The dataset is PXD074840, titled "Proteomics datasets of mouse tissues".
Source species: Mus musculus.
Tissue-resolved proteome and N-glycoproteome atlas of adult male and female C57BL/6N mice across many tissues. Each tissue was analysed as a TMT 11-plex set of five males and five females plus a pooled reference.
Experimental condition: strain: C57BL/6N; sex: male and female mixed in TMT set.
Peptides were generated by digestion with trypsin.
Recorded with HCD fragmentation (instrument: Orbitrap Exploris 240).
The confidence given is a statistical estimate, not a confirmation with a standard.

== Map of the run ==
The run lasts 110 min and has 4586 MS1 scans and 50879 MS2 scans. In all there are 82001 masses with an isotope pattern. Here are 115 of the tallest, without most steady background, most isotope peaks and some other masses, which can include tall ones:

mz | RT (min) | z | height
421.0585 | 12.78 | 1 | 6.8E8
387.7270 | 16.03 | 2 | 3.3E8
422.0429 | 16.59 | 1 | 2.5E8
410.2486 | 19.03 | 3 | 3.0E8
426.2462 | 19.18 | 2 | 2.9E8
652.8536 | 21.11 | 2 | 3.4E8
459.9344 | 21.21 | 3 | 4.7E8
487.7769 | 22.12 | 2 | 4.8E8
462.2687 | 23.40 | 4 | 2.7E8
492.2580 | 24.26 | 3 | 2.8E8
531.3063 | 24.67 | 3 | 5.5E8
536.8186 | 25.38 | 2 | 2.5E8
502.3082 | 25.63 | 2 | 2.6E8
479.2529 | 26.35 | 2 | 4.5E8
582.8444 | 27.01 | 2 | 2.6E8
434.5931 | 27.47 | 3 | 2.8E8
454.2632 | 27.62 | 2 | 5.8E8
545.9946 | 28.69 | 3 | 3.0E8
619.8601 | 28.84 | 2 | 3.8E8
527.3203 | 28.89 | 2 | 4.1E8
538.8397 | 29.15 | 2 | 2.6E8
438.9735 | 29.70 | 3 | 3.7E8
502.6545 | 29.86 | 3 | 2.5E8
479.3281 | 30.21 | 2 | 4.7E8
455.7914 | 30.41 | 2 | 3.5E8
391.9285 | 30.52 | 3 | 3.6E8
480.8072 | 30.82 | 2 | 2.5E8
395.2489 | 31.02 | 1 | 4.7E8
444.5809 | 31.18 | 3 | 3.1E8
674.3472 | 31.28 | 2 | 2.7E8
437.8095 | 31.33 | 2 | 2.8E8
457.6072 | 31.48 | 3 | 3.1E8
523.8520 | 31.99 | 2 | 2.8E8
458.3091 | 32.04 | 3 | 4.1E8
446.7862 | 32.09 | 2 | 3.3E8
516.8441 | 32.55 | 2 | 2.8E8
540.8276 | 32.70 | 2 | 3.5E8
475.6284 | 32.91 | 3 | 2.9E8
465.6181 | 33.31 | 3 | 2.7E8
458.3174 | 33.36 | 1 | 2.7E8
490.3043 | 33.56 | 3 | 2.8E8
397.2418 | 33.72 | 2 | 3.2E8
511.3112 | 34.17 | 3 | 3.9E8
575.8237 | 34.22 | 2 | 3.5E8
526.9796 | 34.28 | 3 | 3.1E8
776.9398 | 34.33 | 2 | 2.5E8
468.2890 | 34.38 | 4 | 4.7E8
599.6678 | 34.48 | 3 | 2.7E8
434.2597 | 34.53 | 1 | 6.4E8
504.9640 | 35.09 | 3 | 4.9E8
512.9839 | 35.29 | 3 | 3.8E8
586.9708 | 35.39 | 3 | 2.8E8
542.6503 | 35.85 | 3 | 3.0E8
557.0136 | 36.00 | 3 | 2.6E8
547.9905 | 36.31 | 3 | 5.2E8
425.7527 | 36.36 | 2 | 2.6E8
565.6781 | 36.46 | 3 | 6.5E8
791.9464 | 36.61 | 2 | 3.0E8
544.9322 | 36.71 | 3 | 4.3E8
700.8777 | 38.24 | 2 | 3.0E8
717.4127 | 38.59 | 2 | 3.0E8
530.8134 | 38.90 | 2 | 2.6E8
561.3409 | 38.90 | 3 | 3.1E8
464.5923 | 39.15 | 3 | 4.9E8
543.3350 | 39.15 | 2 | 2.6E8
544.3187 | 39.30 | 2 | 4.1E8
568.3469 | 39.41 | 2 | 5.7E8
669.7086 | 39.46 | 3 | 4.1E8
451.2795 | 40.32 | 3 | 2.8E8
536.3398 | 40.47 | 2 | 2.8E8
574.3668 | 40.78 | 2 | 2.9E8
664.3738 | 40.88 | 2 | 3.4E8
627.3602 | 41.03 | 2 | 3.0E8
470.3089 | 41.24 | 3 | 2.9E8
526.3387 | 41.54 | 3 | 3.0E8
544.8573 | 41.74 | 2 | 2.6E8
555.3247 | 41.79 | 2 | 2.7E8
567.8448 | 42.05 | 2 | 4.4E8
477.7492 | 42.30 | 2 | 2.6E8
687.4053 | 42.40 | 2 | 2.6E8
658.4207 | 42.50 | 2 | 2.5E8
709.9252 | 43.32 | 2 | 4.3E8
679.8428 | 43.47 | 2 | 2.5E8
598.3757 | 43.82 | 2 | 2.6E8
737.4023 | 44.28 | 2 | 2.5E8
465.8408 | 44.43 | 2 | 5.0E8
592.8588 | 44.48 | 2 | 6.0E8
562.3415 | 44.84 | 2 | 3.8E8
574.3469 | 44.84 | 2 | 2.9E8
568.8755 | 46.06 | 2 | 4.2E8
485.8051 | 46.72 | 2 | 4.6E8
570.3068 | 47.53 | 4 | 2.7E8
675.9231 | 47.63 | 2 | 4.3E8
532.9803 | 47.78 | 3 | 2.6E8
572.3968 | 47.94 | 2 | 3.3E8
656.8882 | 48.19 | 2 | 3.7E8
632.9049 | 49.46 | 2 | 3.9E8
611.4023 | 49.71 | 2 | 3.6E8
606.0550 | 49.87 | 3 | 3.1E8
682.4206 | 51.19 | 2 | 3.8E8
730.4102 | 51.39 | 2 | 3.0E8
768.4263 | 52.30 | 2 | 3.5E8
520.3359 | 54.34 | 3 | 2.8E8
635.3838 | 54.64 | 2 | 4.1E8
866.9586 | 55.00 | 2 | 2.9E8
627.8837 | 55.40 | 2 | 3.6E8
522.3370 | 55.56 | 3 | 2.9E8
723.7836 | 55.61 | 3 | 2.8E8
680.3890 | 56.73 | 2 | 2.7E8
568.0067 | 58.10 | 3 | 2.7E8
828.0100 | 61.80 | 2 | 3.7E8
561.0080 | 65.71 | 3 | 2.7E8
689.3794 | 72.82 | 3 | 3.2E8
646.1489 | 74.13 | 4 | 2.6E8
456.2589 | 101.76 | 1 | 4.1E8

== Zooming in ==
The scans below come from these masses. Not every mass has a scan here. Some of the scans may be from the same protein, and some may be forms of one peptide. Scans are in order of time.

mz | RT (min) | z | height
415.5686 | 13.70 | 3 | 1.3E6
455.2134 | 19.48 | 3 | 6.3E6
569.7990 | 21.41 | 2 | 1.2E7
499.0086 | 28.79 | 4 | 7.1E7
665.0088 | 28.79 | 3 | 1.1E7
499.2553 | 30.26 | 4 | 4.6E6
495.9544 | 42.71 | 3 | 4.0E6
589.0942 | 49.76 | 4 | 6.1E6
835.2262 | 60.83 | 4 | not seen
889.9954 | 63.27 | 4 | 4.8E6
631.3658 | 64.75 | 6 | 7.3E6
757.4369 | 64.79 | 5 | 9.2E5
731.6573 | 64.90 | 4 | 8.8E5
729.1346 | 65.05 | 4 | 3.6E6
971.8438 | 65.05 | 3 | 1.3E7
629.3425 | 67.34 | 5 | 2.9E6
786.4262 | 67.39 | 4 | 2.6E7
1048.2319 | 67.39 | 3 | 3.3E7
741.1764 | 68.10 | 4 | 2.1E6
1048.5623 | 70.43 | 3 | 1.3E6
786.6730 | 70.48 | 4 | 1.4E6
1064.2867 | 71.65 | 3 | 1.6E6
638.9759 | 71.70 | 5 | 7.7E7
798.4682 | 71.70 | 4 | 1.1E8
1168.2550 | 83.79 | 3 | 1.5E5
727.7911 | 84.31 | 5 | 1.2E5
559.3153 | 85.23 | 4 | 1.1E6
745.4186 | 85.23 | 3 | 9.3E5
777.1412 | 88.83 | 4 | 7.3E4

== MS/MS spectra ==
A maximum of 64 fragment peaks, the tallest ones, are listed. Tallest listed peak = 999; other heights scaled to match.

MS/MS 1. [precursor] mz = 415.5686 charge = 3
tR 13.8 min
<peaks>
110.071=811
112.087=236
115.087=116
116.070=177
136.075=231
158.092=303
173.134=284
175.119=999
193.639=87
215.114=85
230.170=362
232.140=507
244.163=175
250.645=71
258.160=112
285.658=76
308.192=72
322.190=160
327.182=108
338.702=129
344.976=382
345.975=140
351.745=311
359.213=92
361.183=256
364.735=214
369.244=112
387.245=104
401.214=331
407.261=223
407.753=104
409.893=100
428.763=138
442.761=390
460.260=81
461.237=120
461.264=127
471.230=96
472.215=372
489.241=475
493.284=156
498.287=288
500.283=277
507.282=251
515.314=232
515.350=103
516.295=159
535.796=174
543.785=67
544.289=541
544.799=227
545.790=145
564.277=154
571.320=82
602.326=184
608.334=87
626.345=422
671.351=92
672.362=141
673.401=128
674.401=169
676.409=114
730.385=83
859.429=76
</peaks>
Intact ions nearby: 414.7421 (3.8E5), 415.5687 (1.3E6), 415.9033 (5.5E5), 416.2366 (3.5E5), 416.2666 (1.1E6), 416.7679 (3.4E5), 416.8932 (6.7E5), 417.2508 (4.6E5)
Putative peptide: (tmt)-REQIQEGR (prob. 99%)
Explained peaks: y1 (175.119) | y2 (232.140) | y3 (361.183) | y4 (489.241) | y5 (602.326) | y6 (730.385) | y7 (859.429) | b1 2+ (193.639) | b2 (515.314) | b2 2+ (258.160) | b3 2+ (322.190) | b5 2+ (442.761) | b6 2+ (507.282) | b7 2+ (535.796) | y1-NH3 (158.092) | y2-NH3 (215.114) | y4-H2O (471.230) | y4-NH3 (472.215) | b2-NH3 (498.287) | b3-NH3 (626.345) | parent-NH3 3+ (409.893) | immonium R-NH3 (112.087) | intact tag (230.170)

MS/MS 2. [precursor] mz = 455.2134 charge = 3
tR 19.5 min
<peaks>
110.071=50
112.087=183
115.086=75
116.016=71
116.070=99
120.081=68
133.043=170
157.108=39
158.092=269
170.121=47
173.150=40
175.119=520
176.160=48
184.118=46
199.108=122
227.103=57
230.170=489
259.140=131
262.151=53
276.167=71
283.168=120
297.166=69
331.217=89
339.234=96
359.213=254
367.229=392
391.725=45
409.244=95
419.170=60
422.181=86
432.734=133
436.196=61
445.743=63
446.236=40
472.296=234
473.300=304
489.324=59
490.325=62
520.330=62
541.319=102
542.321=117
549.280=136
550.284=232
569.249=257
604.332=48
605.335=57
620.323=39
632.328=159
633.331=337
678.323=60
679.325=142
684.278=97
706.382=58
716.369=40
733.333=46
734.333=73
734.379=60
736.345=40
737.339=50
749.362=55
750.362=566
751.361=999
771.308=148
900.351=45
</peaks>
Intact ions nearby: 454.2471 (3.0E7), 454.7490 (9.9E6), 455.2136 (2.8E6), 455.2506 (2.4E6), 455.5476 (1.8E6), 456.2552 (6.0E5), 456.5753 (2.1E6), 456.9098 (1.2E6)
Putative peptide: (tmt)-HPESN(deam)FC(cam)SR (prob. 99%)
Explained peaks: y1 (175.119) | y2 (262.151) | y3 (422.181) | y4 (569.249) | y5 (684.278) | y6 (771.308) | y7 (900.351) | b1 (367.229) | b1 2+ (184.118) | b3 2+ (297.166) | y1-H2O (157.108) | y1-NH3 (158.092) | a1 (339.234) | immonium H (110.071) | immonium R-NH3 (112.087) | immonium F (120.081) | immonium C(cam) (133.043) | intact tag (230.170)

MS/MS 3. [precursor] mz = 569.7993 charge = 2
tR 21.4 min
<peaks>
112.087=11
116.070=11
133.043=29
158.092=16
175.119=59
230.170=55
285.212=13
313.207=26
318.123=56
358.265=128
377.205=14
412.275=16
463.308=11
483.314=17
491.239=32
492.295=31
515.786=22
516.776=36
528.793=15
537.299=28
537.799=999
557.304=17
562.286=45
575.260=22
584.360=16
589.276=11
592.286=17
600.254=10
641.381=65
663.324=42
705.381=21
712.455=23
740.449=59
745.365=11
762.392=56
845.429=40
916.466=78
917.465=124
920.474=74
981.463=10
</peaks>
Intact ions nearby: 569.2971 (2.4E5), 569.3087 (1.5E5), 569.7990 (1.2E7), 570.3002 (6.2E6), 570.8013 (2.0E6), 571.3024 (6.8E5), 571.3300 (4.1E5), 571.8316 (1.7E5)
Putative peptide: (tmt)-M(ox)VATGVC(cam)R (prob. 90%)
Explained peaks: y1 (175.119) | y4 (491.239) | y5 (592.286) | y6 (663.324) | y7 (762.392) | b1 (377.205) | b5 (705.381) | y1-NH3 (158.092) | y2-NH3 (318.123) | y5-NH3 (575.260) | y7-NH3 (745.365) | b2-CH4SO (412.275) | b3-CH4SO (483.314) | b4-CH4SO (584.360) | b5-CH4SO (641.381) | b6-CH4SO (740.449) | parent-CH4SO 2+ (537.799) | immonium R-NH3 (112.087) | immonium C(cam) (133.043) | intact tag (230.170)

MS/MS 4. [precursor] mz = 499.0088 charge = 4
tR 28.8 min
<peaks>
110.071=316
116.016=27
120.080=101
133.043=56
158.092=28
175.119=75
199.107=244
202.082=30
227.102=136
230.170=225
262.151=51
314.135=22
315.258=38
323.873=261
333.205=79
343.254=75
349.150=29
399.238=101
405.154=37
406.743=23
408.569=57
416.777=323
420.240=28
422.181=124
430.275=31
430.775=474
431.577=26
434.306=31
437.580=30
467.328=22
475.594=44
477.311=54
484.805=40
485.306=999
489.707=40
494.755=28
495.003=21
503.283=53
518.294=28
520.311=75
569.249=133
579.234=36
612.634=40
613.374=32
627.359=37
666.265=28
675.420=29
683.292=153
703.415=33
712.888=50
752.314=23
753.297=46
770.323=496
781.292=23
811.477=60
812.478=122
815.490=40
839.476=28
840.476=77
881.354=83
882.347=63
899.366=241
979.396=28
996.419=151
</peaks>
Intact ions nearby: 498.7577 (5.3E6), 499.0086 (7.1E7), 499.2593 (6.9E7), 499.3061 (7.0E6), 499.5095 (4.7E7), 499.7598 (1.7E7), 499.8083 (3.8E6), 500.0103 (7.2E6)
Against scan 2, the neutral mass is about 629.39 Da heavier. Recurring here: that scan's y1, y2, y3 and y4.
Putative peptide: (tmt)-IC(cam)K(tmt)HPESNFC(cam)SR (prob. 99%)
Explained peaks: y1 (175.119) | y2 (262.151) | y3 (422.181) | y4 (569.249) | y5 (683.292) | y6 (770.323) | y7 (899.366) | y8 (996.419) | b1 (343.254) | b2 (503.283) | b3 2+ (430.775) | b4 3+ (333.205) | b6 3+ (408.569) | b7 3+ (437.580) | b8 2+ (712.888) | b8 3+ (475.594) | y1-NH3 (158.092) | y3-NH3 (405.154) | y5-NH3 (666.265) | y6-H2O (752.314) | y6-NH3 (753.297) | y7-H2O (881.354) | y7-NH3 (882.347) | y8-NH3 (979.396) | y8-H2O 2+ (489.707) | a1 (315.258) | parent-NH3 4+ (494.755) | int PE-CO (199.107) | int SN (202.082) | int PE (227.102) | int PES (314.135) | int SNF (349.150) | int C(cam)K(tmt) (518.294) | immonium H (110.071) | immonium F (120.080) | immonium C(cam) (133.043) | intact tag (230.170) | parent-NH3 4+ isotope (495.003)

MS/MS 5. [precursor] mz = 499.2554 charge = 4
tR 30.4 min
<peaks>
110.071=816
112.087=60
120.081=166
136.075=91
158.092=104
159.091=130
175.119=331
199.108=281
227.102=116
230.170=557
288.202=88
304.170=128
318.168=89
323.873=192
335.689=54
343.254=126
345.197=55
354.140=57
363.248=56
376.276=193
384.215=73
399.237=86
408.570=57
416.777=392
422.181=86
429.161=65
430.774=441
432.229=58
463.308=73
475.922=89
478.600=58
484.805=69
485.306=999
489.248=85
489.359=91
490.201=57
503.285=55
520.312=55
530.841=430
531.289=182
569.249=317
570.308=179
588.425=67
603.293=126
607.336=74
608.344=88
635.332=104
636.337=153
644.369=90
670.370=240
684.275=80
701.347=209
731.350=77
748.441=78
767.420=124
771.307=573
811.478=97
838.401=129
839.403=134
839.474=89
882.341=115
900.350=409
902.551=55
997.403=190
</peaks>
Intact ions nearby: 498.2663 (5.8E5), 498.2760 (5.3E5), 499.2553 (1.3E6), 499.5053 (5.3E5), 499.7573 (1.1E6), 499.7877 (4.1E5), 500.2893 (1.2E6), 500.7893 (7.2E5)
Against scan 4, the neutral mass is about 0.99 Da heavier. Recurring here: that scan's b1, b2, b3 2+, b6 3+, y1, y3 and y4. Shifted by that mass, divided by the ion's charge: that scan's b8 3+ to 475.922, y5 to 684.275, y6 to 771.307, y7 to 900.350, y8 to 997.403.
Putative peptide: (tmt)-IC(cam)K(tmt)HPESN(deam)FC(cam)SR (prob. 99%)
Explained peaks: y1 (175.119) | y3 (422.181) | y4 (569.249) | y5 (684.275) | y6 (771.307) | y7 (900.350) | y8 (997.403) | b1 (343.254) | b2 (503.285) | b3 2+ (430.774) | b6 3+ (408.570) | b8 3+ (475.922) | y1-NH3 (158.092) | y7-H2O (882.341) | y8-H2O 2+ (490.201) | int PESN(deam) (429.161) | immonium H (110.071) | immonium R-NH3 (112.087) | immonium F (120.081) | intact tag (230.170)

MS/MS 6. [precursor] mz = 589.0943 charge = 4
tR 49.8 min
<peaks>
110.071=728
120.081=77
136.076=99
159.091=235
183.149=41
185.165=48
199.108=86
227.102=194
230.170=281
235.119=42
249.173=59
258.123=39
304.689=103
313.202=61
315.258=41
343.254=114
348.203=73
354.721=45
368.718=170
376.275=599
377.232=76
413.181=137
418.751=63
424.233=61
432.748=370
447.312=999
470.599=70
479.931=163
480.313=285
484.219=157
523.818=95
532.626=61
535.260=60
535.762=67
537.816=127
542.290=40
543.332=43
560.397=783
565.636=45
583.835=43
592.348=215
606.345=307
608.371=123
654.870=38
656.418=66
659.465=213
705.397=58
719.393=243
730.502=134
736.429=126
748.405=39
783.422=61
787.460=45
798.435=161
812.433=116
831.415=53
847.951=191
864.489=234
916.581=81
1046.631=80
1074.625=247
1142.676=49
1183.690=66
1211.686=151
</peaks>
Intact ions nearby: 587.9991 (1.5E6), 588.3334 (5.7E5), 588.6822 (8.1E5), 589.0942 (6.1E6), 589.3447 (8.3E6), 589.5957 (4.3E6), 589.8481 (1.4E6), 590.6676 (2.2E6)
Putative peptide: (tmt)-LHQQQPLHPEWAVLAK(tmt) (prob. 99%)
Explained peaks: y1 (376.275) | y2 (447.312) | y3 (560.397) | y4 (659.465) | y5 (730.502) | y6 (916.581) | y8 (1142.676) | b1 (343.254) | b2 (480.313) | b3 (608.371) | b3 2+ (304.689) | b4 (736.429) | b4 2+ (368.718) | b5 (864.489) | b5 2+ (432.748) | b7 (1074.625) | b7 2+ (537.816) | b8 (1211.686) | b8 2+ (606.345) | b9 2+ (654.870) | b10 2+ (719.393) | b10 3+ (479.931) | b11 2+ (812.433) | b12 2+ (847.951) | b12 3+ (565.636) | b5-NH3 2+ (424.233) | a1 (315.258) | a7 (1046.631) | a8 (1183.690) | int PE-CO (199.108) | int PE (227.102) | int HP (235.119) | int WA (258.123) | int PLH (348.203) | int PEW (413.181) | int PEWA (484.219) | immonium H (110.071) | immonium W (159.091) | intact tag (230.170)

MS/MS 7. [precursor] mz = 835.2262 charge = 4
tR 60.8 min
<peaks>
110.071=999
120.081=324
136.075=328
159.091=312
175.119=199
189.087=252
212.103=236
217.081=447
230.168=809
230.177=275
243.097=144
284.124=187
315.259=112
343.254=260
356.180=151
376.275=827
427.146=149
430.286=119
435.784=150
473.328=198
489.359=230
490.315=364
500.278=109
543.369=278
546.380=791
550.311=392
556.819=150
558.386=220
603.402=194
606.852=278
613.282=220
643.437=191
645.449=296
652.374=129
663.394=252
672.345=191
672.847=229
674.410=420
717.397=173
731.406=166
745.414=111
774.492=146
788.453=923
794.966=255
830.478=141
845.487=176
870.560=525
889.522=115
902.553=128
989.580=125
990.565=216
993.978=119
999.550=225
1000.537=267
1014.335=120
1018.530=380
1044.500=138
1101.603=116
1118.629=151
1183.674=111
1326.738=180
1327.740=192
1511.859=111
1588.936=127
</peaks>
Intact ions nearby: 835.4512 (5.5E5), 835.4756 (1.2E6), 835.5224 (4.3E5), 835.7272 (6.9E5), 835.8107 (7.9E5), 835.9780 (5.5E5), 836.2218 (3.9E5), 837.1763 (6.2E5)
Putative peptide: (tmt)-GK(tmt)NPEDLIWHTPEGISIK(tmt)PLYSR (prob. 90%)
Explained peaks: y1 (175.119) | y12 (1588.936) | y12 2+ (794.966) | y13 2+ (845.487) | b6 2+ (550.311) | b7 2+ (606.852) | b8 2+ (663.394) | b9 (1511.859) | int PEG (284.124) | immonium H (110.071) | immonium Y (136.075) | immonium W (159.091) | intact tag (230.168)

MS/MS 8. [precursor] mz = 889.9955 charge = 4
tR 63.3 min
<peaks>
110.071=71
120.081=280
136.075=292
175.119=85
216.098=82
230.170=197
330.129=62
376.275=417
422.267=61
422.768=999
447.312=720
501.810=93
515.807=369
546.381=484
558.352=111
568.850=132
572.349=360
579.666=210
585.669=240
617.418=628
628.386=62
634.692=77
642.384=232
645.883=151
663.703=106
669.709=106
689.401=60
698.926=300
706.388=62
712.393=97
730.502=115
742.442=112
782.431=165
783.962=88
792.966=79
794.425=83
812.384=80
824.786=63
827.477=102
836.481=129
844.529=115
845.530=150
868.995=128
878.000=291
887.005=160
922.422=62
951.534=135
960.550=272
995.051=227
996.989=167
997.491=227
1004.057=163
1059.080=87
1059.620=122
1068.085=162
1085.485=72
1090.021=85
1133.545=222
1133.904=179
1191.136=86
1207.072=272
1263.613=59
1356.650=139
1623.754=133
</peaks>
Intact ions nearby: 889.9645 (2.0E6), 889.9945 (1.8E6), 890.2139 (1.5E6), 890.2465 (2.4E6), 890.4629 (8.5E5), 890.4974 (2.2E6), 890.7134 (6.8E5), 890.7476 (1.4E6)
Putative peptide: (tmt)-GK(tmt)QIHNFISTSTFSQYTVVDDIAVAK(tmt) (prob. 99%)
Explained peaks: y1 (376.275) | y2 (447.312) | y3 (546.381) | y4 (617.418) | y5 (730.502) | y6 (845.530) | y7 (960.550) | y8 (1059.620) | b6 2+ (568.850) | b7 2+ (642.384) | b8 2+ (698.926) | b9 2+ (742.442) | b10 2+ (792.966) | b11 2+ (836.481) | b12 2+ (887.005) | b14 2+ (1004.057) | b14 3+ (669.709) | b15 2+ (1068.085) | b15 3+ (712.393) | b10-H2O 2+ (783.962) | b11-H2O 2+ (827.477) | b12-H2O 2+ (878.000) | b13-H2O 2+ (951.534) | b14-H2O 2+ (995.051) | b15-H2O 2+ (1059.080) | b17-H2O 2+ (1191.136) | int SQ (216.098) | int VDD (330.129) | immonium H (110.071) | immonium F (120.081) | immonium Y (136.075) | intact tag (230.170)
Likely also present: (tmt)-K(tmt)AADWLFSADVNRPPGSTVYTC(cam)MLNQR, 4+, precursor 889.71. Ions: y1 (175.119) | b4 (844.529) | y7 (922.422) | y8 (1085.485) | y14 (1623.754)

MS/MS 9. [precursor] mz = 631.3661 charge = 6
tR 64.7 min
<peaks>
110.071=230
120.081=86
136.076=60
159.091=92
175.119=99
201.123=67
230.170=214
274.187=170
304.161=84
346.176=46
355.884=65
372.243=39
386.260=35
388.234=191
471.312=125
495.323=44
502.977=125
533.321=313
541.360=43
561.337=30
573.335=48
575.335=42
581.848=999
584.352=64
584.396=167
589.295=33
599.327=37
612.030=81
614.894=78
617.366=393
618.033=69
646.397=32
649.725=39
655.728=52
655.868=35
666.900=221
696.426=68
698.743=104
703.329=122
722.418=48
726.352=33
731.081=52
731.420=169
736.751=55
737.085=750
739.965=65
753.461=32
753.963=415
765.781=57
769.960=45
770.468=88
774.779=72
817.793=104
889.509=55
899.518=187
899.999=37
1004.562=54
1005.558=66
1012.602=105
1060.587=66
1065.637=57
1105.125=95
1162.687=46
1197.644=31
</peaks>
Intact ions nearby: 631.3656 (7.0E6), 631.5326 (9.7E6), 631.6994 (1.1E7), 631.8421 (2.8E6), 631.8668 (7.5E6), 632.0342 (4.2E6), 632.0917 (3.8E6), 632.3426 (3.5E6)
Putative peptide: (tmt)-AAVLWELHK(tmt)PFTIEDIEVAPPK(tmt)AHEVR (prob. 99%)
Explained peaks: y1 (175.119) | y2 (274.187) | y7 (1065.637) | y7 2+ (533.321) | y7 3+ (355.884) | y8 (1162.687) | y8 2+ (581.848) | y8 3+ (388.234) | y9 2+ (617.366) | y10 2+ (666.900) | y11 2+ (731.420) | b2 (372.243) | b3 (471.312) | b4 (584.396) | b6 (899.518) | b7 (1012.602) | b8 2+ (575.335) | b9 2+ (753.963) | b9 3+ (502.977) | b11 3+ (584.352) | b12 3+ (618.033) | b13 3+ (655.728) | b14 3+ (698.743) | b15 2+ (1105.125) | b15 3+ (737.085) | b16 3+ (774.779) | b17 3+ (817.793) | y8-NH3 2+ (573.335) | y11-H2O 2+ (722.418) | int PFT (346.176) | int HK(tmt) (495.323) | int PFTIED (703.329) | int PPK(tmt)AHE (889.509) | immonium H (110.071) | immonium F (120.081) | immonium W (159.091) | intact tag (230.170)

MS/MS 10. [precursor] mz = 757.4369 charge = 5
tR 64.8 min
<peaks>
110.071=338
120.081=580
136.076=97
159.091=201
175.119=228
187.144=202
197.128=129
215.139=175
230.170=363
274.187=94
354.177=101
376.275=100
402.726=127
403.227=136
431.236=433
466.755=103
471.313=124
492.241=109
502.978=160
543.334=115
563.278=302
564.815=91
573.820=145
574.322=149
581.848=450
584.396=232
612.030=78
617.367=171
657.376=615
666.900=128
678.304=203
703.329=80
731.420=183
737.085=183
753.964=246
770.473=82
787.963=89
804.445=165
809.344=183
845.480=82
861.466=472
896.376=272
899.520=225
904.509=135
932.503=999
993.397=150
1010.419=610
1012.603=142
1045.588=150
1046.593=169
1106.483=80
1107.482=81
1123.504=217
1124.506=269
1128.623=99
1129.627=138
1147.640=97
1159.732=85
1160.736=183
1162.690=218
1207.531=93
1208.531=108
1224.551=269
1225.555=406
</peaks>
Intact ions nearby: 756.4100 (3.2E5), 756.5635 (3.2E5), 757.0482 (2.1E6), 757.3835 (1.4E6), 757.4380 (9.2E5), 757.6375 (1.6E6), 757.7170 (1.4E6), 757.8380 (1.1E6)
Same neutral mass as scan 9, in a different charge state and at about the same time. The peaks in common include that scan's b15 3+, y1, y2, y8, y8 2+, y9 2+, y10 2+ and y11 2+.
Putative peptide: (tmt)-AAVLWELHK(tmt)PFTIEDIEVAPPK(tmt)AHEVR (prob. 99%)
Explained peaks: y1 (175.119) | y2 (274.187) | y3 (403.227) | y8 (1162.690) | y8 2+ (581.848) | y9 2+ (617.367) | y10 2+ (666.900) | y11 2+ (731.420) | y12 2+ (787.963) | y13 2+ (845.480) | b3 (471.313) | b4 (584.396) | b5 (770.473) | b6 (899.520) | b7 (1012.603) | b9 2+ (753.964) | b9 3+ (502.978) | b15 3+ (737.085) | int PFTIED (703.329) | immonium H (110.071) | immonium F (120.081) | immonium W (159.091) | intact tag (230.170)
Likely also present: (tmt)-AELNFGAITLNSMDATSER, 3+, precursor 757.05. Ions: y4 (492.241) | b3 (543.334) | y5 (563.278) | b4 (657.376) | y6 (678.304) | b5 (804.445) | y7 (809.344) | b6 (861.466) | y8 (896.376) | b7 (932.503) | y9 (1010.419) | b8 (1045.588) | y10 (1123.504) | y11 (1224.551)

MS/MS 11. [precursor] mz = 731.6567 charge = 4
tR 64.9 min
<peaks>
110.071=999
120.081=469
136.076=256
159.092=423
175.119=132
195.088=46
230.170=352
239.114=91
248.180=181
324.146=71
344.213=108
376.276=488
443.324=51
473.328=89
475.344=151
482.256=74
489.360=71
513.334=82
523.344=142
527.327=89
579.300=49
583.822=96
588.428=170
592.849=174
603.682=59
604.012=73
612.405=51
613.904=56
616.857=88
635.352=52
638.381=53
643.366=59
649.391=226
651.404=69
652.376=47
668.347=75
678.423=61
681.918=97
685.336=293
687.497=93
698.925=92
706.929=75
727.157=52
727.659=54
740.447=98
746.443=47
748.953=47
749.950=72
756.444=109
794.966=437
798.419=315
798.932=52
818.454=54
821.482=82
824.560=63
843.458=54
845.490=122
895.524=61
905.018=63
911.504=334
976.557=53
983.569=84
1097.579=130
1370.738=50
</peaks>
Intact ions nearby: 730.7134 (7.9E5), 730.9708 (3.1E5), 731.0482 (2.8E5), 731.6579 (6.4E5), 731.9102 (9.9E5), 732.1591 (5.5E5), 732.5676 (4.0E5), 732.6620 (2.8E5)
Against scan 7, this peptide measures about 414.28 Da lighter. Shared peaks include that scan's y1, y12 2+ and y13 2+. Moved by the same mass: scan 7's b9 to 1097.579 (b7 here).
Putative peptide: (tmt)-NPEDLIWHTPEGISIK(tmt)PLYSR (prob. 99%)
Explained peaks: y1 (175.119) | y5 (635.352) | y10 2+ (681.918) | y11 2+ (746.443) | y12 2+ (794.966) | y13 2+ (845.490) | b1 (344.213) | b4 (685.336) | b5 (798.419) | b6 (911.504) | b7 (1097.579) | b9 2+ (668.347) | y14-H2O 2+ (905.018) | parent-H2O 4+ (727.157) | int HT (239.114) | int WH (324.146) | immonium H (110.071) | immonium Y (136.076) | immonium W (159.092) | intact tag (230.170)

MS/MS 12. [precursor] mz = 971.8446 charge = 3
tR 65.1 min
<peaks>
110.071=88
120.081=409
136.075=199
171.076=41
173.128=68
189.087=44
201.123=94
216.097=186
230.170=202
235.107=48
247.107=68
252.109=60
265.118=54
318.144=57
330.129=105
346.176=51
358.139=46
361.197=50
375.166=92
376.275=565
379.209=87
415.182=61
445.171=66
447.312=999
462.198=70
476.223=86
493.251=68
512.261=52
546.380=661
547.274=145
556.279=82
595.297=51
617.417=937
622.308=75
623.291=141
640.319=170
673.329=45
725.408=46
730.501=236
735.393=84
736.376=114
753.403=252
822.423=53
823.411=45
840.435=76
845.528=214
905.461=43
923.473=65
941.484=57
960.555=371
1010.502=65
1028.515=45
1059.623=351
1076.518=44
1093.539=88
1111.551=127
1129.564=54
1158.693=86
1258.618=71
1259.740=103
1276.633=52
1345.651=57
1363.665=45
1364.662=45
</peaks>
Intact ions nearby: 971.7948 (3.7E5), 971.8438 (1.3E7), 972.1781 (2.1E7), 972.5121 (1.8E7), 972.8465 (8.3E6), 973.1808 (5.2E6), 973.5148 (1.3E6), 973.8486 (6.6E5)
Compared with scan 8, this peptide measures about 643.44 Da lighter. Recurring here: that scan's y1, y2, y3, y4, y5, y6, y7 and y8.
Putative peptide: QIHNFISTSTFSQYTVVDDIAVAK(tmt) (prob. 99%)
Explained peaks: y1 (376.275) | y2 (447.312) | y3 (546.380) | y4 (617.417) | y5 (730.501) | y6 (845.528) | y7 (960.555) | y8 (1059.623) | y9 (1158.693) | y10 (1259.740) | b3 (379.209) | b4 (493.251) | b5 (640.319) | b6 (753.403) | b7 (840.435) | b8 (941.484) | b9 (1028.515) | b10 (1129.564) | b11 (1276.633) | b12 (1363.665) | b3-H2O (361.197) | b4-NH3 (476.223) | b5-H2O (622.308) | b5-NH3 (623.291) | b6-H2O (735.393) | b6-NH3 (736.376) | b7-H2O (822.423) | b7-NH3 (823.411) | b8-H2O (923.473) | b9-H2O (1010.502) | b10-H2O (1111.551) | b10-H2O 2+ (556.279) | b11-H2O (1258.618) | b12-H2O (1345.651) | b12-H2O 2+ (673.329) | a6 (725.408) | int ST-H2O (171.076) | int IS-CO (173.128) | int ST (189.087) | int IS (201.123) | int SQ (216.097) | int FS (235.107) | int YT-H2O (247.107) | int HN (252.109) | int YT (265.118) | int VDD (330.129) | int DDIA (415.182) | int IHNF (512.261) | immonium H (110.071) | immonium F (120.081) | immonium Y (136.075) | intact tag (230.170) | b12 isotope (1364.662)

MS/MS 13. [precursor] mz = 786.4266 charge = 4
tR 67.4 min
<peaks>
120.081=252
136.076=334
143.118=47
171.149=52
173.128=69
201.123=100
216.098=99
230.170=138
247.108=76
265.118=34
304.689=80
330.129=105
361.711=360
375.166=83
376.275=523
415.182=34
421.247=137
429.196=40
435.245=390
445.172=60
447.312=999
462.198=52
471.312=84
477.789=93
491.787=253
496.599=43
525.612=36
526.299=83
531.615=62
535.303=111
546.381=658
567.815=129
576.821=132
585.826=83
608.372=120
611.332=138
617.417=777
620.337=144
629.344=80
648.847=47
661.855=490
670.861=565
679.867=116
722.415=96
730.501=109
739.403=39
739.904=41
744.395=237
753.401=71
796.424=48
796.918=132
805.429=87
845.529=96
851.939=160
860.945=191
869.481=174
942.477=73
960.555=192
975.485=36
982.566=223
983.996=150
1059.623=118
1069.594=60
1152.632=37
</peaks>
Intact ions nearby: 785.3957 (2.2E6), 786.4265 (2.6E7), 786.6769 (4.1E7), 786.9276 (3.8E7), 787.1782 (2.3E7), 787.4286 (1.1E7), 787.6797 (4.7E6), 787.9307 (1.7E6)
Compared with scan 12, this peptide measures about 229.17 Da heavier. Shared peaks include scan 12's y1, y2, y3, y4, y5, y6, y7 and y8. Moved by the same mass: scan 12's b3 to 608.372, b4 to 722.415, b5 to 869.481, b6 to 982.566, b7 to 1069.594.
Putative peptide: (tmt)-QIHNFISTSTFSQYTVVDDIAVAK(tmt) (prob. 99%)
Explained peaks: y1 (376.275) | y2 (447.312) | y3 (546.381) | y4 (617.417) | y5 (730.501) | y6 (845.529) | y7 (960.555) | y8 (1059.623) | b2 (471.312) | b3 (608.372) | b3 2+ (304.689) | b4 (722.415) | b4 2+ (361.711) | b5 (869.481) | b5 2+ (435.245) | b6 (982.566) | b6 2+ (491.787) | b7 (1069.594) | b7 2+ (535.303) | b8 2+ (585.826) | b9 2+ (629.344) | b10 2+ (679.867) | b11 2+ (753.401) | b12 2+ (796.918) | b13 2+ (860.945) | b14 2+ (942.477) | b7-H2O 2+ (526.299) | b8-H2O (1152.632) | b8-H2O 2+ (576.821) | b9-H2O 2+ (620.337) | b10-H2O 2+ (670.861) | b11-H2O 2+ (744.395) | b13-H2O 2+ (851.939) | b15-H2O 2+ (983.996) | int IS-CO (173.128) | int IS (201.123) | int SQ (216.098) | int YT-H2O (247.108) | int YT (265.118) | int VDD (330.129) | int DDIA (415.182) | int VVDD (429.196) | immonium F (120.081) | immonium Y (136.076) | intact tag (230.170)

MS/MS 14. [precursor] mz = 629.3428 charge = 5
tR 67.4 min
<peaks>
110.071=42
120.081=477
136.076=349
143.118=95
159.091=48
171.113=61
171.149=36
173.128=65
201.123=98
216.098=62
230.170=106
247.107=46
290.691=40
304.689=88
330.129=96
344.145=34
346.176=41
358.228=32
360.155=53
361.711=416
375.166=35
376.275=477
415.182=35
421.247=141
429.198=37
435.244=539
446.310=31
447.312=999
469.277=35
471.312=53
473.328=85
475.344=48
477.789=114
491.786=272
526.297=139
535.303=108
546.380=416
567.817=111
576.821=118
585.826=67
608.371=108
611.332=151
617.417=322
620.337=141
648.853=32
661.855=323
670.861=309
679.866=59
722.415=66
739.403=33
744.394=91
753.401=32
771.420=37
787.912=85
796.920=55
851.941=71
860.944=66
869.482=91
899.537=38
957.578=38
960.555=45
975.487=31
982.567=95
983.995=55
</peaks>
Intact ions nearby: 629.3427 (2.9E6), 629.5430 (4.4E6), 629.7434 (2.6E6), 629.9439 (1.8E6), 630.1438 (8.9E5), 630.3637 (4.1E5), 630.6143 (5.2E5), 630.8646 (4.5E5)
The same neutral mass as scan 13, at another charge and at about the same time. Shared peaks include scan 13's b11 2+, b12 2+, b13 2+, y1, y2, y3, y4 and y7.
Putative peptide: (tmt)-QIHNFISTSTFSQYTVVDDIAVAK(tmt) (prob. 99%)
Explained peaks: y1 (376.275) | y2 (447.312) | y3 (546.380) | y4 (617.417) | y7 (960.555) | b1 (358.228) | b2 (471.312) | b3 (608.371) | b3 2+ (304.689) | b4 (722.415) | b4 2+ (361.711) | b5 (869.482) | b5 2+ (435.244) | b6 (982.567) | b6 2+ (491.786) | b7 2+ (535.303) | b8 2+ (585.826) | b10 2+ (679.866) | b11 2+ (753.401) | b12 2+ (796.920) | b13 2+ (860.944) | b7-H2O 2+ (526.297) | b8-H2O 2+ (576.821) | b9-H2O 2+ (620.337) | b10-H2O 2+ (670.861) | b11-H2O 2+ (744.394) | b12-H2O 2+ (787.912) | b13-H2O 2+ (851.941) | b15-H2O 2+ (983.995) | int AV-CO (143.118) | int AV (171.113) | int IS-CO (173.128) | int IS (201.123) | int SQ (216.098) | int VDD (330.129) | int DDI (344.145) | int DDIA (415.182) | int VVDD (429.198) | immonium H (110.071) | immonium F (120.081) | immonium Y (136.076) | intact tag (230.170)

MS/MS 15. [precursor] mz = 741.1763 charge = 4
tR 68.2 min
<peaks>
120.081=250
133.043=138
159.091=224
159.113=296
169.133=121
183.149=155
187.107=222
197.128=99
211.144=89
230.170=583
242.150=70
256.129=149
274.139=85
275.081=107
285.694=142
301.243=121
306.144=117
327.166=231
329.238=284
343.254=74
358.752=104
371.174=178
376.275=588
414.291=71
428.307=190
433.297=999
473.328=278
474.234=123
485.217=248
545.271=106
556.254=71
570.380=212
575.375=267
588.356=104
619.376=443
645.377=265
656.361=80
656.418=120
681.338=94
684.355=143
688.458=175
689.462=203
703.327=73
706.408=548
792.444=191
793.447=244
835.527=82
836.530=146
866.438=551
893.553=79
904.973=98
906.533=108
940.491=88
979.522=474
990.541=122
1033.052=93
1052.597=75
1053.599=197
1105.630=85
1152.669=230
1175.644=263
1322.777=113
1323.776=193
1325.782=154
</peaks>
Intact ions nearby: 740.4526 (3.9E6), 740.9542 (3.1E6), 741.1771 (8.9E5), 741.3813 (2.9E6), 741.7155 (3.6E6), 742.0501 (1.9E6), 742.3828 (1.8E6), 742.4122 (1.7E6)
Putative peptide: AAVLWELHK(tmt)PFTIEDIEVAPPK(tmt) (prob. 60%)
Explained peaks: y1 (376.275) | y2 (473.328) | y3 (570.380) | y3 2+ (285.694) | b3 (242.150) | b15 2+ (990.541) | immonium F (120.081) | immonium W (159.091) | intact tag (230.170)

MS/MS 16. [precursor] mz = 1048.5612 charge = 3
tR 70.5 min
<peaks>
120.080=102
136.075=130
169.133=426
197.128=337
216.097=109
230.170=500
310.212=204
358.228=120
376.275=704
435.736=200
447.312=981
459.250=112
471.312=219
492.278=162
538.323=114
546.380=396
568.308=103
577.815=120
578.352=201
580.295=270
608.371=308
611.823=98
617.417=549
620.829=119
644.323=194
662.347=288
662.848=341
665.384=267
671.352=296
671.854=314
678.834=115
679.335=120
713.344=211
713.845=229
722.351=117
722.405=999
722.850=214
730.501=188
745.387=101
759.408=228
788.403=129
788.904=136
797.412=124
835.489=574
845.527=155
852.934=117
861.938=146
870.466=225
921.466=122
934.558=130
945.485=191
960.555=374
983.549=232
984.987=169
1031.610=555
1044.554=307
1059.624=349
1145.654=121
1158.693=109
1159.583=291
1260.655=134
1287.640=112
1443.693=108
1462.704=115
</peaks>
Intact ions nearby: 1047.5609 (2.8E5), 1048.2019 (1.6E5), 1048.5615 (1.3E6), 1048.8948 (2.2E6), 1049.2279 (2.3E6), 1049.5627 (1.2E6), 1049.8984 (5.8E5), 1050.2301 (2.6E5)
Putative peptide: (tmt)-QIHN(deam)FISTSTFSQYTVVDDIAVAK(tmt) (prob. 50%)
Explained peaks: y1 (376.275) | y2 (447.312) | y3 (546.380) | y4 (617.417) | y5 (730.501) | y6 (845.527) | y7 (960.555) | y8 (1059.624) | y9 (1158.693) | b1 (358.228) | b2 (471.312) | b3 (608.371) | b5 (870.466) | b5 2+ (435.736) | b6 (983.549) | b6 2+ (492.278) | b12 2+ (797.412) | b9-H2O 2+ (620.829) | b10-H2O 2+ (671.352) | b12-H2O 2+ (788.403) | b15-NH3 2+ (984.987) | int SQ (216.097) | immonium F (120.080) | immonium Y (136.075) | intact tag (230.170) | b10-H2O 2+ isotope (671.854) | b12-H2O 2+ isotope (788.904)

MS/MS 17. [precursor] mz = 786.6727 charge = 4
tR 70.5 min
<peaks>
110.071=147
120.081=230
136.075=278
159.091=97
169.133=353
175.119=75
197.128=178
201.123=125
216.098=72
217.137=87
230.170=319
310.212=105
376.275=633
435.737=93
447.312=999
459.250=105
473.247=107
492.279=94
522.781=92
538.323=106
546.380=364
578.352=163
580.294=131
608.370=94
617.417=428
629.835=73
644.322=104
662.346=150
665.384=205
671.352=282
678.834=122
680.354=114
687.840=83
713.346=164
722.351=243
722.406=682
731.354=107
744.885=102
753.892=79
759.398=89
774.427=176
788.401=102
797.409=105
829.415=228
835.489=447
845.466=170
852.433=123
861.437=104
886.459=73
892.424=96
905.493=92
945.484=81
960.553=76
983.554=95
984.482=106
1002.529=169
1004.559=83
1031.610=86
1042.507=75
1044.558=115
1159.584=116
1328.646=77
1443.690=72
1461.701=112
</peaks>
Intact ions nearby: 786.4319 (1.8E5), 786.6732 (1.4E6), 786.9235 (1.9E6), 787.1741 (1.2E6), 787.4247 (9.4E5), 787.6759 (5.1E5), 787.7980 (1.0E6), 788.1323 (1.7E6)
Compared with scan 14, this peptide measures about 0.98 Da heavier. Shared peaks include scan 14's b3, y1, y2, y3, y4 and y7. Shifted by that mass, divided by the ion's charge: that scan's b5 2+ to 435.737, b6 to 983.554, b6 2+ to 492.279, b10 2+ to 680.354, b11 2+ to 753.892.
Putative peptide: (tmt)-QIHN(deam)FISTSTFSQYTVVDDIAVAK(tmt) (prob. 70%)
Explained peaks: y1 (376.275) | y2 (447.312) | y3 (546.380) | y4 (617.417) | y7 (960.553) | b3 (608.370) | b5 2+ (435.737) | b6 (983.554) | b6 2+ (492.279) | b9 2+ (629.835) | b10 2+ (680.354) | b11 2+ (753.892) | b12 2+ (797.409) | b13 2+ (861.437) | b10-H2O 2+ (671.352) | b11-H2O 2+ (744.885) | b12-H2O 2+ (788.401) | b13-H2O 2+ (852.433) | b15-H2O 2+ (984.482) | int IS (201.123) | int SQ (216.098) | immonium H (110.071) | immonium F (120.081) | immonium Y (136.075) | intact tag (230.170)

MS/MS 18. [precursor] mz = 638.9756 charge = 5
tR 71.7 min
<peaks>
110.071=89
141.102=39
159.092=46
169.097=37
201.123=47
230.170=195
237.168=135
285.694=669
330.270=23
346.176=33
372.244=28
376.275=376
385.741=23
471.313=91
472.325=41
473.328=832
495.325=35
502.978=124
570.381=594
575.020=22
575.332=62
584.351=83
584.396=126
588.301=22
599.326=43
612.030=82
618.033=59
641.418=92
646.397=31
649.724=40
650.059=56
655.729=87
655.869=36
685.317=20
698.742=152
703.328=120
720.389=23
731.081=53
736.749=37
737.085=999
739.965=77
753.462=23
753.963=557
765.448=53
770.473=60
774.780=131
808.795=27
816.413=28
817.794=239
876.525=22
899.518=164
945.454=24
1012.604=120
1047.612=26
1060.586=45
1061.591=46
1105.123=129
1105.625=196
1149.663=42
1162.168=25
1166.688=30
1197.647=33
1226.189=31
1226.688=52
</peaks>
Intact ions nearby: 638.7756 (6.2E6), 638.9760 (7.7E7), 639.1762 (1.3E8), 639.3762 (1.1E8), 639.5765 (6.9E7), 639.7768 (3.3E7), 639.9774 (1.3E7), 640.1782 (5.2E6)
Compared with scan 10, this peptide measures about 592.31 Da lighter. Shared peaks include that scan's b3, b4, b5, b6, b7, b9 2+, b9 3+ and b15 3+. Shifted by that mass, divided by the ion's charge: that scan's y8 to 570.381 (y3 here), y8 2+ to 285.694 (y3 2+ here).
Putative peptide: (tmt)-AAVLWELHK(tmt)PFTIEDIEVAPPK(tmt) (prob. 99%)
Explained peaks: y1 (376.275) | y2 (473.328) | y2 2+ (237.168) | y3 (570.381) | y3 2+ (285.694) | y4 (641.418) | y9 (1226.688) | b2 (372.244) | b3 (471.313) | b4 (584.396) | b5 (770.473) | b6 (899.518) | b7 (1012.604) | b8 (1149.663) | b8 2+ (575.332) | b9 2+ (753.963) | b9 3+ (502.978) | b11 3+ (584.351) | b12 3+ (618.033) | b13 3+ (655.729) | b14 2+ (1047.612) | b14 3+ (698.742) | b15 2+ (1105.123) | b15 3+ (737.085) | b16 3+ (774.780) | b17 2+ (1226.189) | b17 3+ (817.794) | int AP-CO (141.102) | int AP (169.097) | int PFT (346.176) | int HK(tmt) (495.325) | int PFTIE (588.301) | int PFTIED (703.328) | immonium H (110.071) | immonium W (159.092) | intact tag (230.170) | b15 2+ isotope (1105.625)

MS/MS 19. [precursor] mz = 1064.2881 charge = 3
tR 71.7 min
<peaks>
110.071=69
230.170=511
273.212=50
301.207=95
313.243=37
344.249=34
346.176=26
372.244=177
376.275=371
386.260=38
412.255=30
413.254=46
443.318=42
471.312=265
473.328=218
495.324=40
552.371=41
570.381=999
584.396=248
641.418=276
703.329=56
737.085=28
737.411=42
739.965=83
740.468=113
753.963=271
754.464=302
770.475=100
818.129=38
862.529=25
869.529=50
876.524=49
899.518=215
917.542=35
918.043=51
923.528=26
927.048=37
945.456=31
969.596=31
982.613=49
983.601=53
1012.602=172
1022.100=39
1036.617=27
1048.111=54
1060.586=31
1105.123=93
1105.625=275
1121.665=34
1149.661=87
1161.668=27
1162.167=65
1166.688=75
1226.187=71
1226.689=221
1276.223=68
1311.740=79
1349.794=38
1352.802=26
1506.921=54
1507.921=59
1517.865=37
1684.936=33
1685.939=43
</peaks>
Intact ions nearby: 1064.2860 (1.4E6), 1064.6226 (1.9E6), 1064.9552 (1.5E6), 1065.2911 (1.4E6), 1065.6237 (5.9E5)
The same neutral mass as scan 18, in a different charge state and at about the same time. Recurring here: that scan's b9 2+, b15 2+, b17 2+, y1, y2, y3, y4 and y9.
Putative peptide: (tmt)-AAVLWELHK(tmt)PFTIEDIEVAPPK(tmt) (prob. 99%)
Explained peaks: y1 (376.275) | y2 (473.328) | y3 (570.381) | y4 (641.418) | y6 (869.529) | y7 (982.613) | y9 (1226.689) | y13 (1684.936) | b1 (301.207) | b2 (372.244) | b3 (471.312) | b4 (584.396) | b5 (770.475) | b6 (899.518) | b7 (1012.602) | b8 (1149.661) | b9 (1506.921) | b9 2+ (753.963) | b15 2+ (1105.123) | b16 2+ (1161.668) | b17 2+ (1226.187) | y3-H2O (552.371) | b12-H2O 2+ (917.542) | a1 (273.212) | a2 (344.249) | a3 (443.318) | a8 (1121.665) | int PFT (346.176) | int HK(tmt) (495.324) | int PFTIED (703.329) | immonium H (110.071) | intact tag (230.170) | b9 2+ isotope (754.464) | b12-H2O 2+ isotope (918.043) | b16 2+ isotope (1162.167) | b9 isotope (1507.921) | y13 isotope (1685.939)

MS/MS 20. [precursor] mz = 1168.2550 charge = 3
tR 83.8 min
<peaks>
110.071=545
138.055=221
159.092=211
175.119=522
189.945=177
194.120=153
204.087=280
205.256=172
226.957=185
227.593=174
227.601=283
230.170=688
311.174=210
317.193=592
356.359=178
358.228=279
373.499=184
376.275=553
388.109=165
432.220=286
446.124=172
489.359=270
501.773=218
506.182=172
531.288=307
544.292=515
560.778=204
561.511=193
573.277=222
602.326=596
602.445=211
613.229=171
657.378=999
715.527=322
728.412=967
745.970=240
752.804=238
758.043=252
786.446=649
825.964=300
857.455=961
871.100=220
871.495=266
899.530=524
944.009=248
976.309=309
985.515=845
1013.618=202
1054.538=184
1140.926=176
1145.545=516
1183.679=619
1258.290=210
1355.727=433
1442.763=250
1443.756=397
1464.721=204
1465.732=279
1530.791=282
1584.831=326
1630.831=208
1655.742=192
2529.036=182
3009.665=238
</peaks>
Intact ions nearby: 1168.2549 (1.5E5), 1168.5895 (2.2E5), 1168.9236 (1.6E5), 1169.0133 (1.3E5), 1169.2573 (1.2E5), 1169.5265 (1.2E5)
Putative peptide: (tmt)-DQALAEQC(cam)LSALTQC(cam)AASGDGNILALAVDAAR (prob. 98%)
Explained peaks: y1 (175.119) | y3 (317.193) | y4 (432.220) | y5 (531.288) | y6 (602.326) | y8 (786.446) | y9 (899.530) | y12 (1183.679) | y14 (1355.727) | y15 (1442.763) | y17 (1584.831) | b3 (544.292) | b4 (657.378) | b5 (728.412) | b6 (857.455) | b7 (985.515) | b8 (1145.545) | b13 (1630.831) | intact tag (230.170) | y15 isotope (1443.756)

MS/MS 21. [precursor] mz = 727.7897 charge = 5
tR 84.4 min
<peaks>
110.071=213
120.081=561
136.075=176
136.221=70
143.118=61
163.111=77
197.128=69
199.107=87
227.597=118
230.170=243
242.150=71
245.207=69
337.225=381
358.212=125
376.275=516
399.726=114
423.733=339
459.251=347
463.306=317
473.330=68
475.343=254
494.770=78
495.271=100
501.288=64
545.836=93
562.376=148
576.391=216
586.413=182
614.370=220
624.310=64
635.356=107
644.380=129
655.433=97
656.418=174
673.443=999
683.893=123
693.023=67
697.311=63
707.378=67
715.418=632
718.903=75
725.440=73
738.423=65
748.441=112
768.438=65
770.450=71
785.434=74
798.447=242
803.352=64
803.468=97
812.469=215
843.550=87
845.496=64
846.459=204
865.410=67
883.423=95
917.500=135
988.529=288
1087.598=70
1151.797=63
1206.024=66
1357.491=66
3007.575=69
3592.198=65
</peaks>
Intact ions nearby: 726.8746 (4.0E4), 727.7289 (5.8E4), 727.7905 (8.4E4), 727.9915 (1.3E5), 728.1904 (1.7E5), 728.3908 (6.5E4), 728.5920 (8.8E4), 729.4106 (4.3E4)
Putative peptide: (tmt)-TAIEAMAAVFGGTQSLHTNSFDEALGLPTVK(tmt) (prob. 90%)
Explained peaks: y1 (376.275) | y2 (475.343) | y3 (576.391) | y4 (673.443) | y4 2+ (337.225) | y6 (843.550) | b4 (644.380) | b5 (715.418) | b6 (846.459) | b7 (917.500) | b8 (988.529) | b9 (1087.598) | y4-H2O (655.433) | y4-NH3 (656.418) | int PT (199.107) | int AAV (242.150) | immonium H (110.071) | immonium F (120.081) | intact tag (230.170)

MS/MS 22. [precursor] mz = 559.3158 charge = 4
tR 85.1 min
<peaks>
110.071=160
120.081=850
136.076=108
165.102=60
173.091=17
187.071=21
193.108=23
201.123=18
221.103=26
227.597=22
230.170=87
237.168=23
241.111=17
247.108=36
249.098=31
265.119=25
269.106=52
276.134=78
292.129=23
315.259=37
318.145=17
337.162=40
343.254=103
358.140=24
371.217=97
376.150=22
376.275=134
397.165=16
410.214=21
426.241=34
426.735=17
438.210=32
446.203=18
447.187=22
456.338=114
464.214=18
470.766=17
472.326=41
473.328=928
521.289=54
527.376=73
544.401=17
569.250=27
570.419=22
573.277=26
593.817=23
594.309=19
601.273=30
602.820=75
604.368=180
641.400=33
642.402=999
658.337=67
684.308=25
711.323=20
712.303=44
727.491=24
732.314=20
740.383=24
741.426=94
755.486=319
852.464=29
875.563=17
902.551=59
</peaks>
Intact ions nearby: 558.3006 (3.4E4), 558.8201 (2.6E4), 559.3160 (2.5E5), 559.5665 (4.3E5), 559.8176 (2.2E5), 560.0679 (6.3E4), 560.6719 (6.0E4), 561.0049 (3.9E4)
Putative peptide: (tmt)-IIADIFQYTAQHMPK(tmt) (prob. 99%)
Explained peaks: y1 (376.275) | y2 (473.328) | y2 2+ (237.168) | y3 (604.368) | y4 (741.426) | y4 2+ (371.217) | y6 2+ (470.766) | y7 2+ (521.289) | y8 2+ (602.820) | y10 2+ (740.383) | b1 (343.254) | b2 (456.338) | b3 (527.376) | b4 (642.402) | b5 (755.486) | b6 (902.551) | y5-NH3 (852.464) | y5-NH3 2+ (426.735) | y8-H2O 2+ (593.817) | y8-NH3 2+ (594.309) | y9-NH3 2+ (658.337) | a1 (315.259) | a5 (727.491) | int TA (173.091) | int AD (187.071) | int HM-CO (241.111) | int YT-H2O (247.108) | int YT (265.119) | int HM (269.106) | int FQ (276.134) | int QY (292.129) | int AQH (337.162) | int QHM (397.165) | int TAQH (438.210) | int QYTA (464.214) | immonium H (110.071) | immonium F (120.081) | immonium Y (136.076) | intact tag (230.170)

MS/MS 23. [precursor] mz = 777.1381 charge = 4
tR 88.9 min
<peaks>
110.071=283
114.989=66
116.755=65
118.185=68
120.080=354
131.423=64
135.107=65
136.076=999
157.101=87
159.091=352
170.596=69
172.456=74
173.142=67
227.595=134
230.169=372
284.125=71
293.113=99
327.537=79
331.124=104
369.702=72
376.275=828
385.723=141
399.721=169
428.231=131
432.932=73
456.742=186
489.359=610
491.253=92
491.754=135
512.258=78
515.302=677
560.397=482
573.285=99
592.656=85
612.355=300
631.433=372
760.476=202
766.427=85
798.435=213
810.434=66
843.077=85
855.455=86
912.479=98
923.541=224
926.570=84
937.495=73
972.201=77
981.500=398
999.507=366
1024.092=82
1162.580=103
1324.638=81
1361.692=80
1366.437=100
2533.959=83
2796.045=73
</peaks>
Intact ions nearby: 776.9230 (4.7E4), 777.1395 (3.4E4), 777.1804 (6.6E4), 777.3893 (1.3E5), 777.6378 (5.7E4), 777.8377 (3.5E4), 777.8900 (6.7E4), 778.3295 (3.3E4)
Putative peptide: (tmt)-VADPWGGSYMMESLTNDVYEAALK(tmt) (prob. 99%)
Explained peaks: y1 (376.275) | y2 (489.359) | y3 (560.397) | y4 (631.433) | y5 (760.476) | y6 (923.541) | b3 (515.302) | b4 (612.355) | b5 (798.435) | b6 (855.455) | b7 (912.479) | b8 (999.507) | b9 (1162.580) | b8-H2O (981.500) | int ADP (284.125) | int YE (293.113) | int TND (331.124) | immonium Y (136.076) | immonium W (159.091) | intact tag (230.169)

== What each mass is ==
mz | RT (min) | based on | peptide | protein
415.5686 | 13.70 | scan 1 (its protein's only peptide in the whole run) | (tmt)-REQIQEGR | Acnat1 (or a close relative) (rests on one peptide)
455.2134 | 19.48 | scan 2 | (tmt)-HPESN(deam)FC(cam)SR | Adh1
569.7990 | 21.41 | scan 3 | (tmt)-M(ox)VATGVC(cam)R | Adh1
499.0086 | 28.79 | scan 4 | (tmt)-IC(cam)K(tmt)HPESNFC(cam)SR | Adh1
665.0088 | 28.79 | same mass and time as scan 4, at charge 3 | (tmt)-IC(cam)K(tmt)HPESNFC(cam)SR | Adh1
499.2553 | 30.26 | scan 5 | (tmt)-IC(cam)K(tmt)HPESN(deam)FC(cam)SR | Adh1
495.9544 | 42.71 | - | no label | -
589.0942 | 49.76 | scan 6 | (tmt)-LHQQQPLHPEWAVLAK(tmt) | Mmut
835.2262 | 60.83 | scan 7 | (tmt)-GK(tmt)NPEDLIWHTPEGISIK(tmt)PLYSR | Mmut
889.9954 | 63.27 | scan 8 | (tmt)-GK(tmt)QIHNFISTSTFSQYTVVDDIAVAK(tmt) | Adh1
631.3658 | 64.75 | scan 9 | (tmt)-AAVLWELHK(tmt)PFTIEDIEVAPPK(tmt)AHEVR | Adh1
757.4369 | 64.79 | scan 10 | (tmt)-AAVLWELHK(tmt)PFTIEDIEVAPPK(tmt)AHEVR | Adh1
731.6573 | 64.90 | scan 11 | (tmt)-NPEDLIWHTPEGISIK(tmt)PLYSR | Mmut
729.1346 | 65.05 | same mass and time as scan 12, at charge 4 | QIHNFISTSTFSQYTVVDDIAVAK(tmt) | Adh1
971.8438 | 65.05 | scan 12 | QIHNFISTSTFSQYTVVDDIAVAK(tmt) | Adh1
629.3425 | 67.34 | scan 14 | (tmt)-QIHNFISTSTFSQYTVVDDIAVAK(tmt) | Adh1
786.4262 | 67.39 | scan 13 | (tmt)-QIHNFISTSTFSQYTVVDDIAVAK(tmt) | Adh1
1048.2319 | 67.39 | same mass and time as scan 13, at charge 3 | (tmt)-QIHNFISTSTFSQYTVVDDIAVAK(tmt) | Adh1
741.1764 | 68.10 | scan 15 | AAVLWELHK(tmt)PFTIEDIEVAPPK(tmt) (uncertain) | Adh1, if the peptide is right
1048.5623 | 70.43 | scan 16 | (tmt)-QIHN(deam)FISTSTFSQYTVVDDIAVAK(tmt) (only a guess) | Adh1, if the peptide is right
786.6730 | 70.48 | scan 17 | (tmt)-QIHN(deam)FISTSTFSQYTVVDDIAVAK(tmt) (uncertain) | Adh1, if the peptide is right
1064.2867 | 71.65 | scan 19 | (tmt)-AAVLWELHK(tmt)PFTIEDIEVAPPK(tmt) | Adh1
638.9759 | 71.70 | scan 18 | (tmt)-AAVLWELHK(tmt)PFTIEDIEVAPPK(tmt) | Adh1
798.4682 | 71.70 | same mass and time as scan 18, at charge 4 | (tmt)-AAVLWELHK(tmt)PFTIEDIEVAPPK(tmt) | Adh1
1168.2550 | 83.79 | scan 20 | (tmt)-DQALAEQC(cam)LSALTQC(cam)AASGDGNILALAVDAAR | Mmut
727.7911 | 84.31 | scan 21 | (tmt)-TAIEAMAAVFGGTQSLHTNSFDEALGLPTVK(tmt) | Mmut
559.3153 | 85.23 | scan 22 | (tmt)-IIADIFQYTAQHMPK(tmt) | Mmut
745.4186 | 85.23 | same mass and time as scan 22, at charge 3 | (tmt)-IIADIFQYTAQHMPK(tmt) | Mmut
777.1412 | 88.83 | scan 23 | (tmt)-VADPWGGSYMMESLTNDVYEAALK(tmt) | Mmut

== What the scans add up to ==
- Scans 2, 3, 4, 5, 8, 9, 10, 12, 13, 14, 18 and 19: 7 peptides of Alcohol dehydrogenase 1 (Adh1, P00329). These scans cover residues 12-38, 41-48, 103-114 and 135-160 of its 375 residues. Scans 15, 16 and 17 may belong here too.
- Scans 6, 7, 11, 20, 21, 22 and 23: 7 peptides of Methylmalonyl-CoA mutase, mitochondrial (Mmut, P16332). These scans cover residues 31-46, 51-73, 239-253, 368-398, 419-442 and 524-555 of its 748 residues.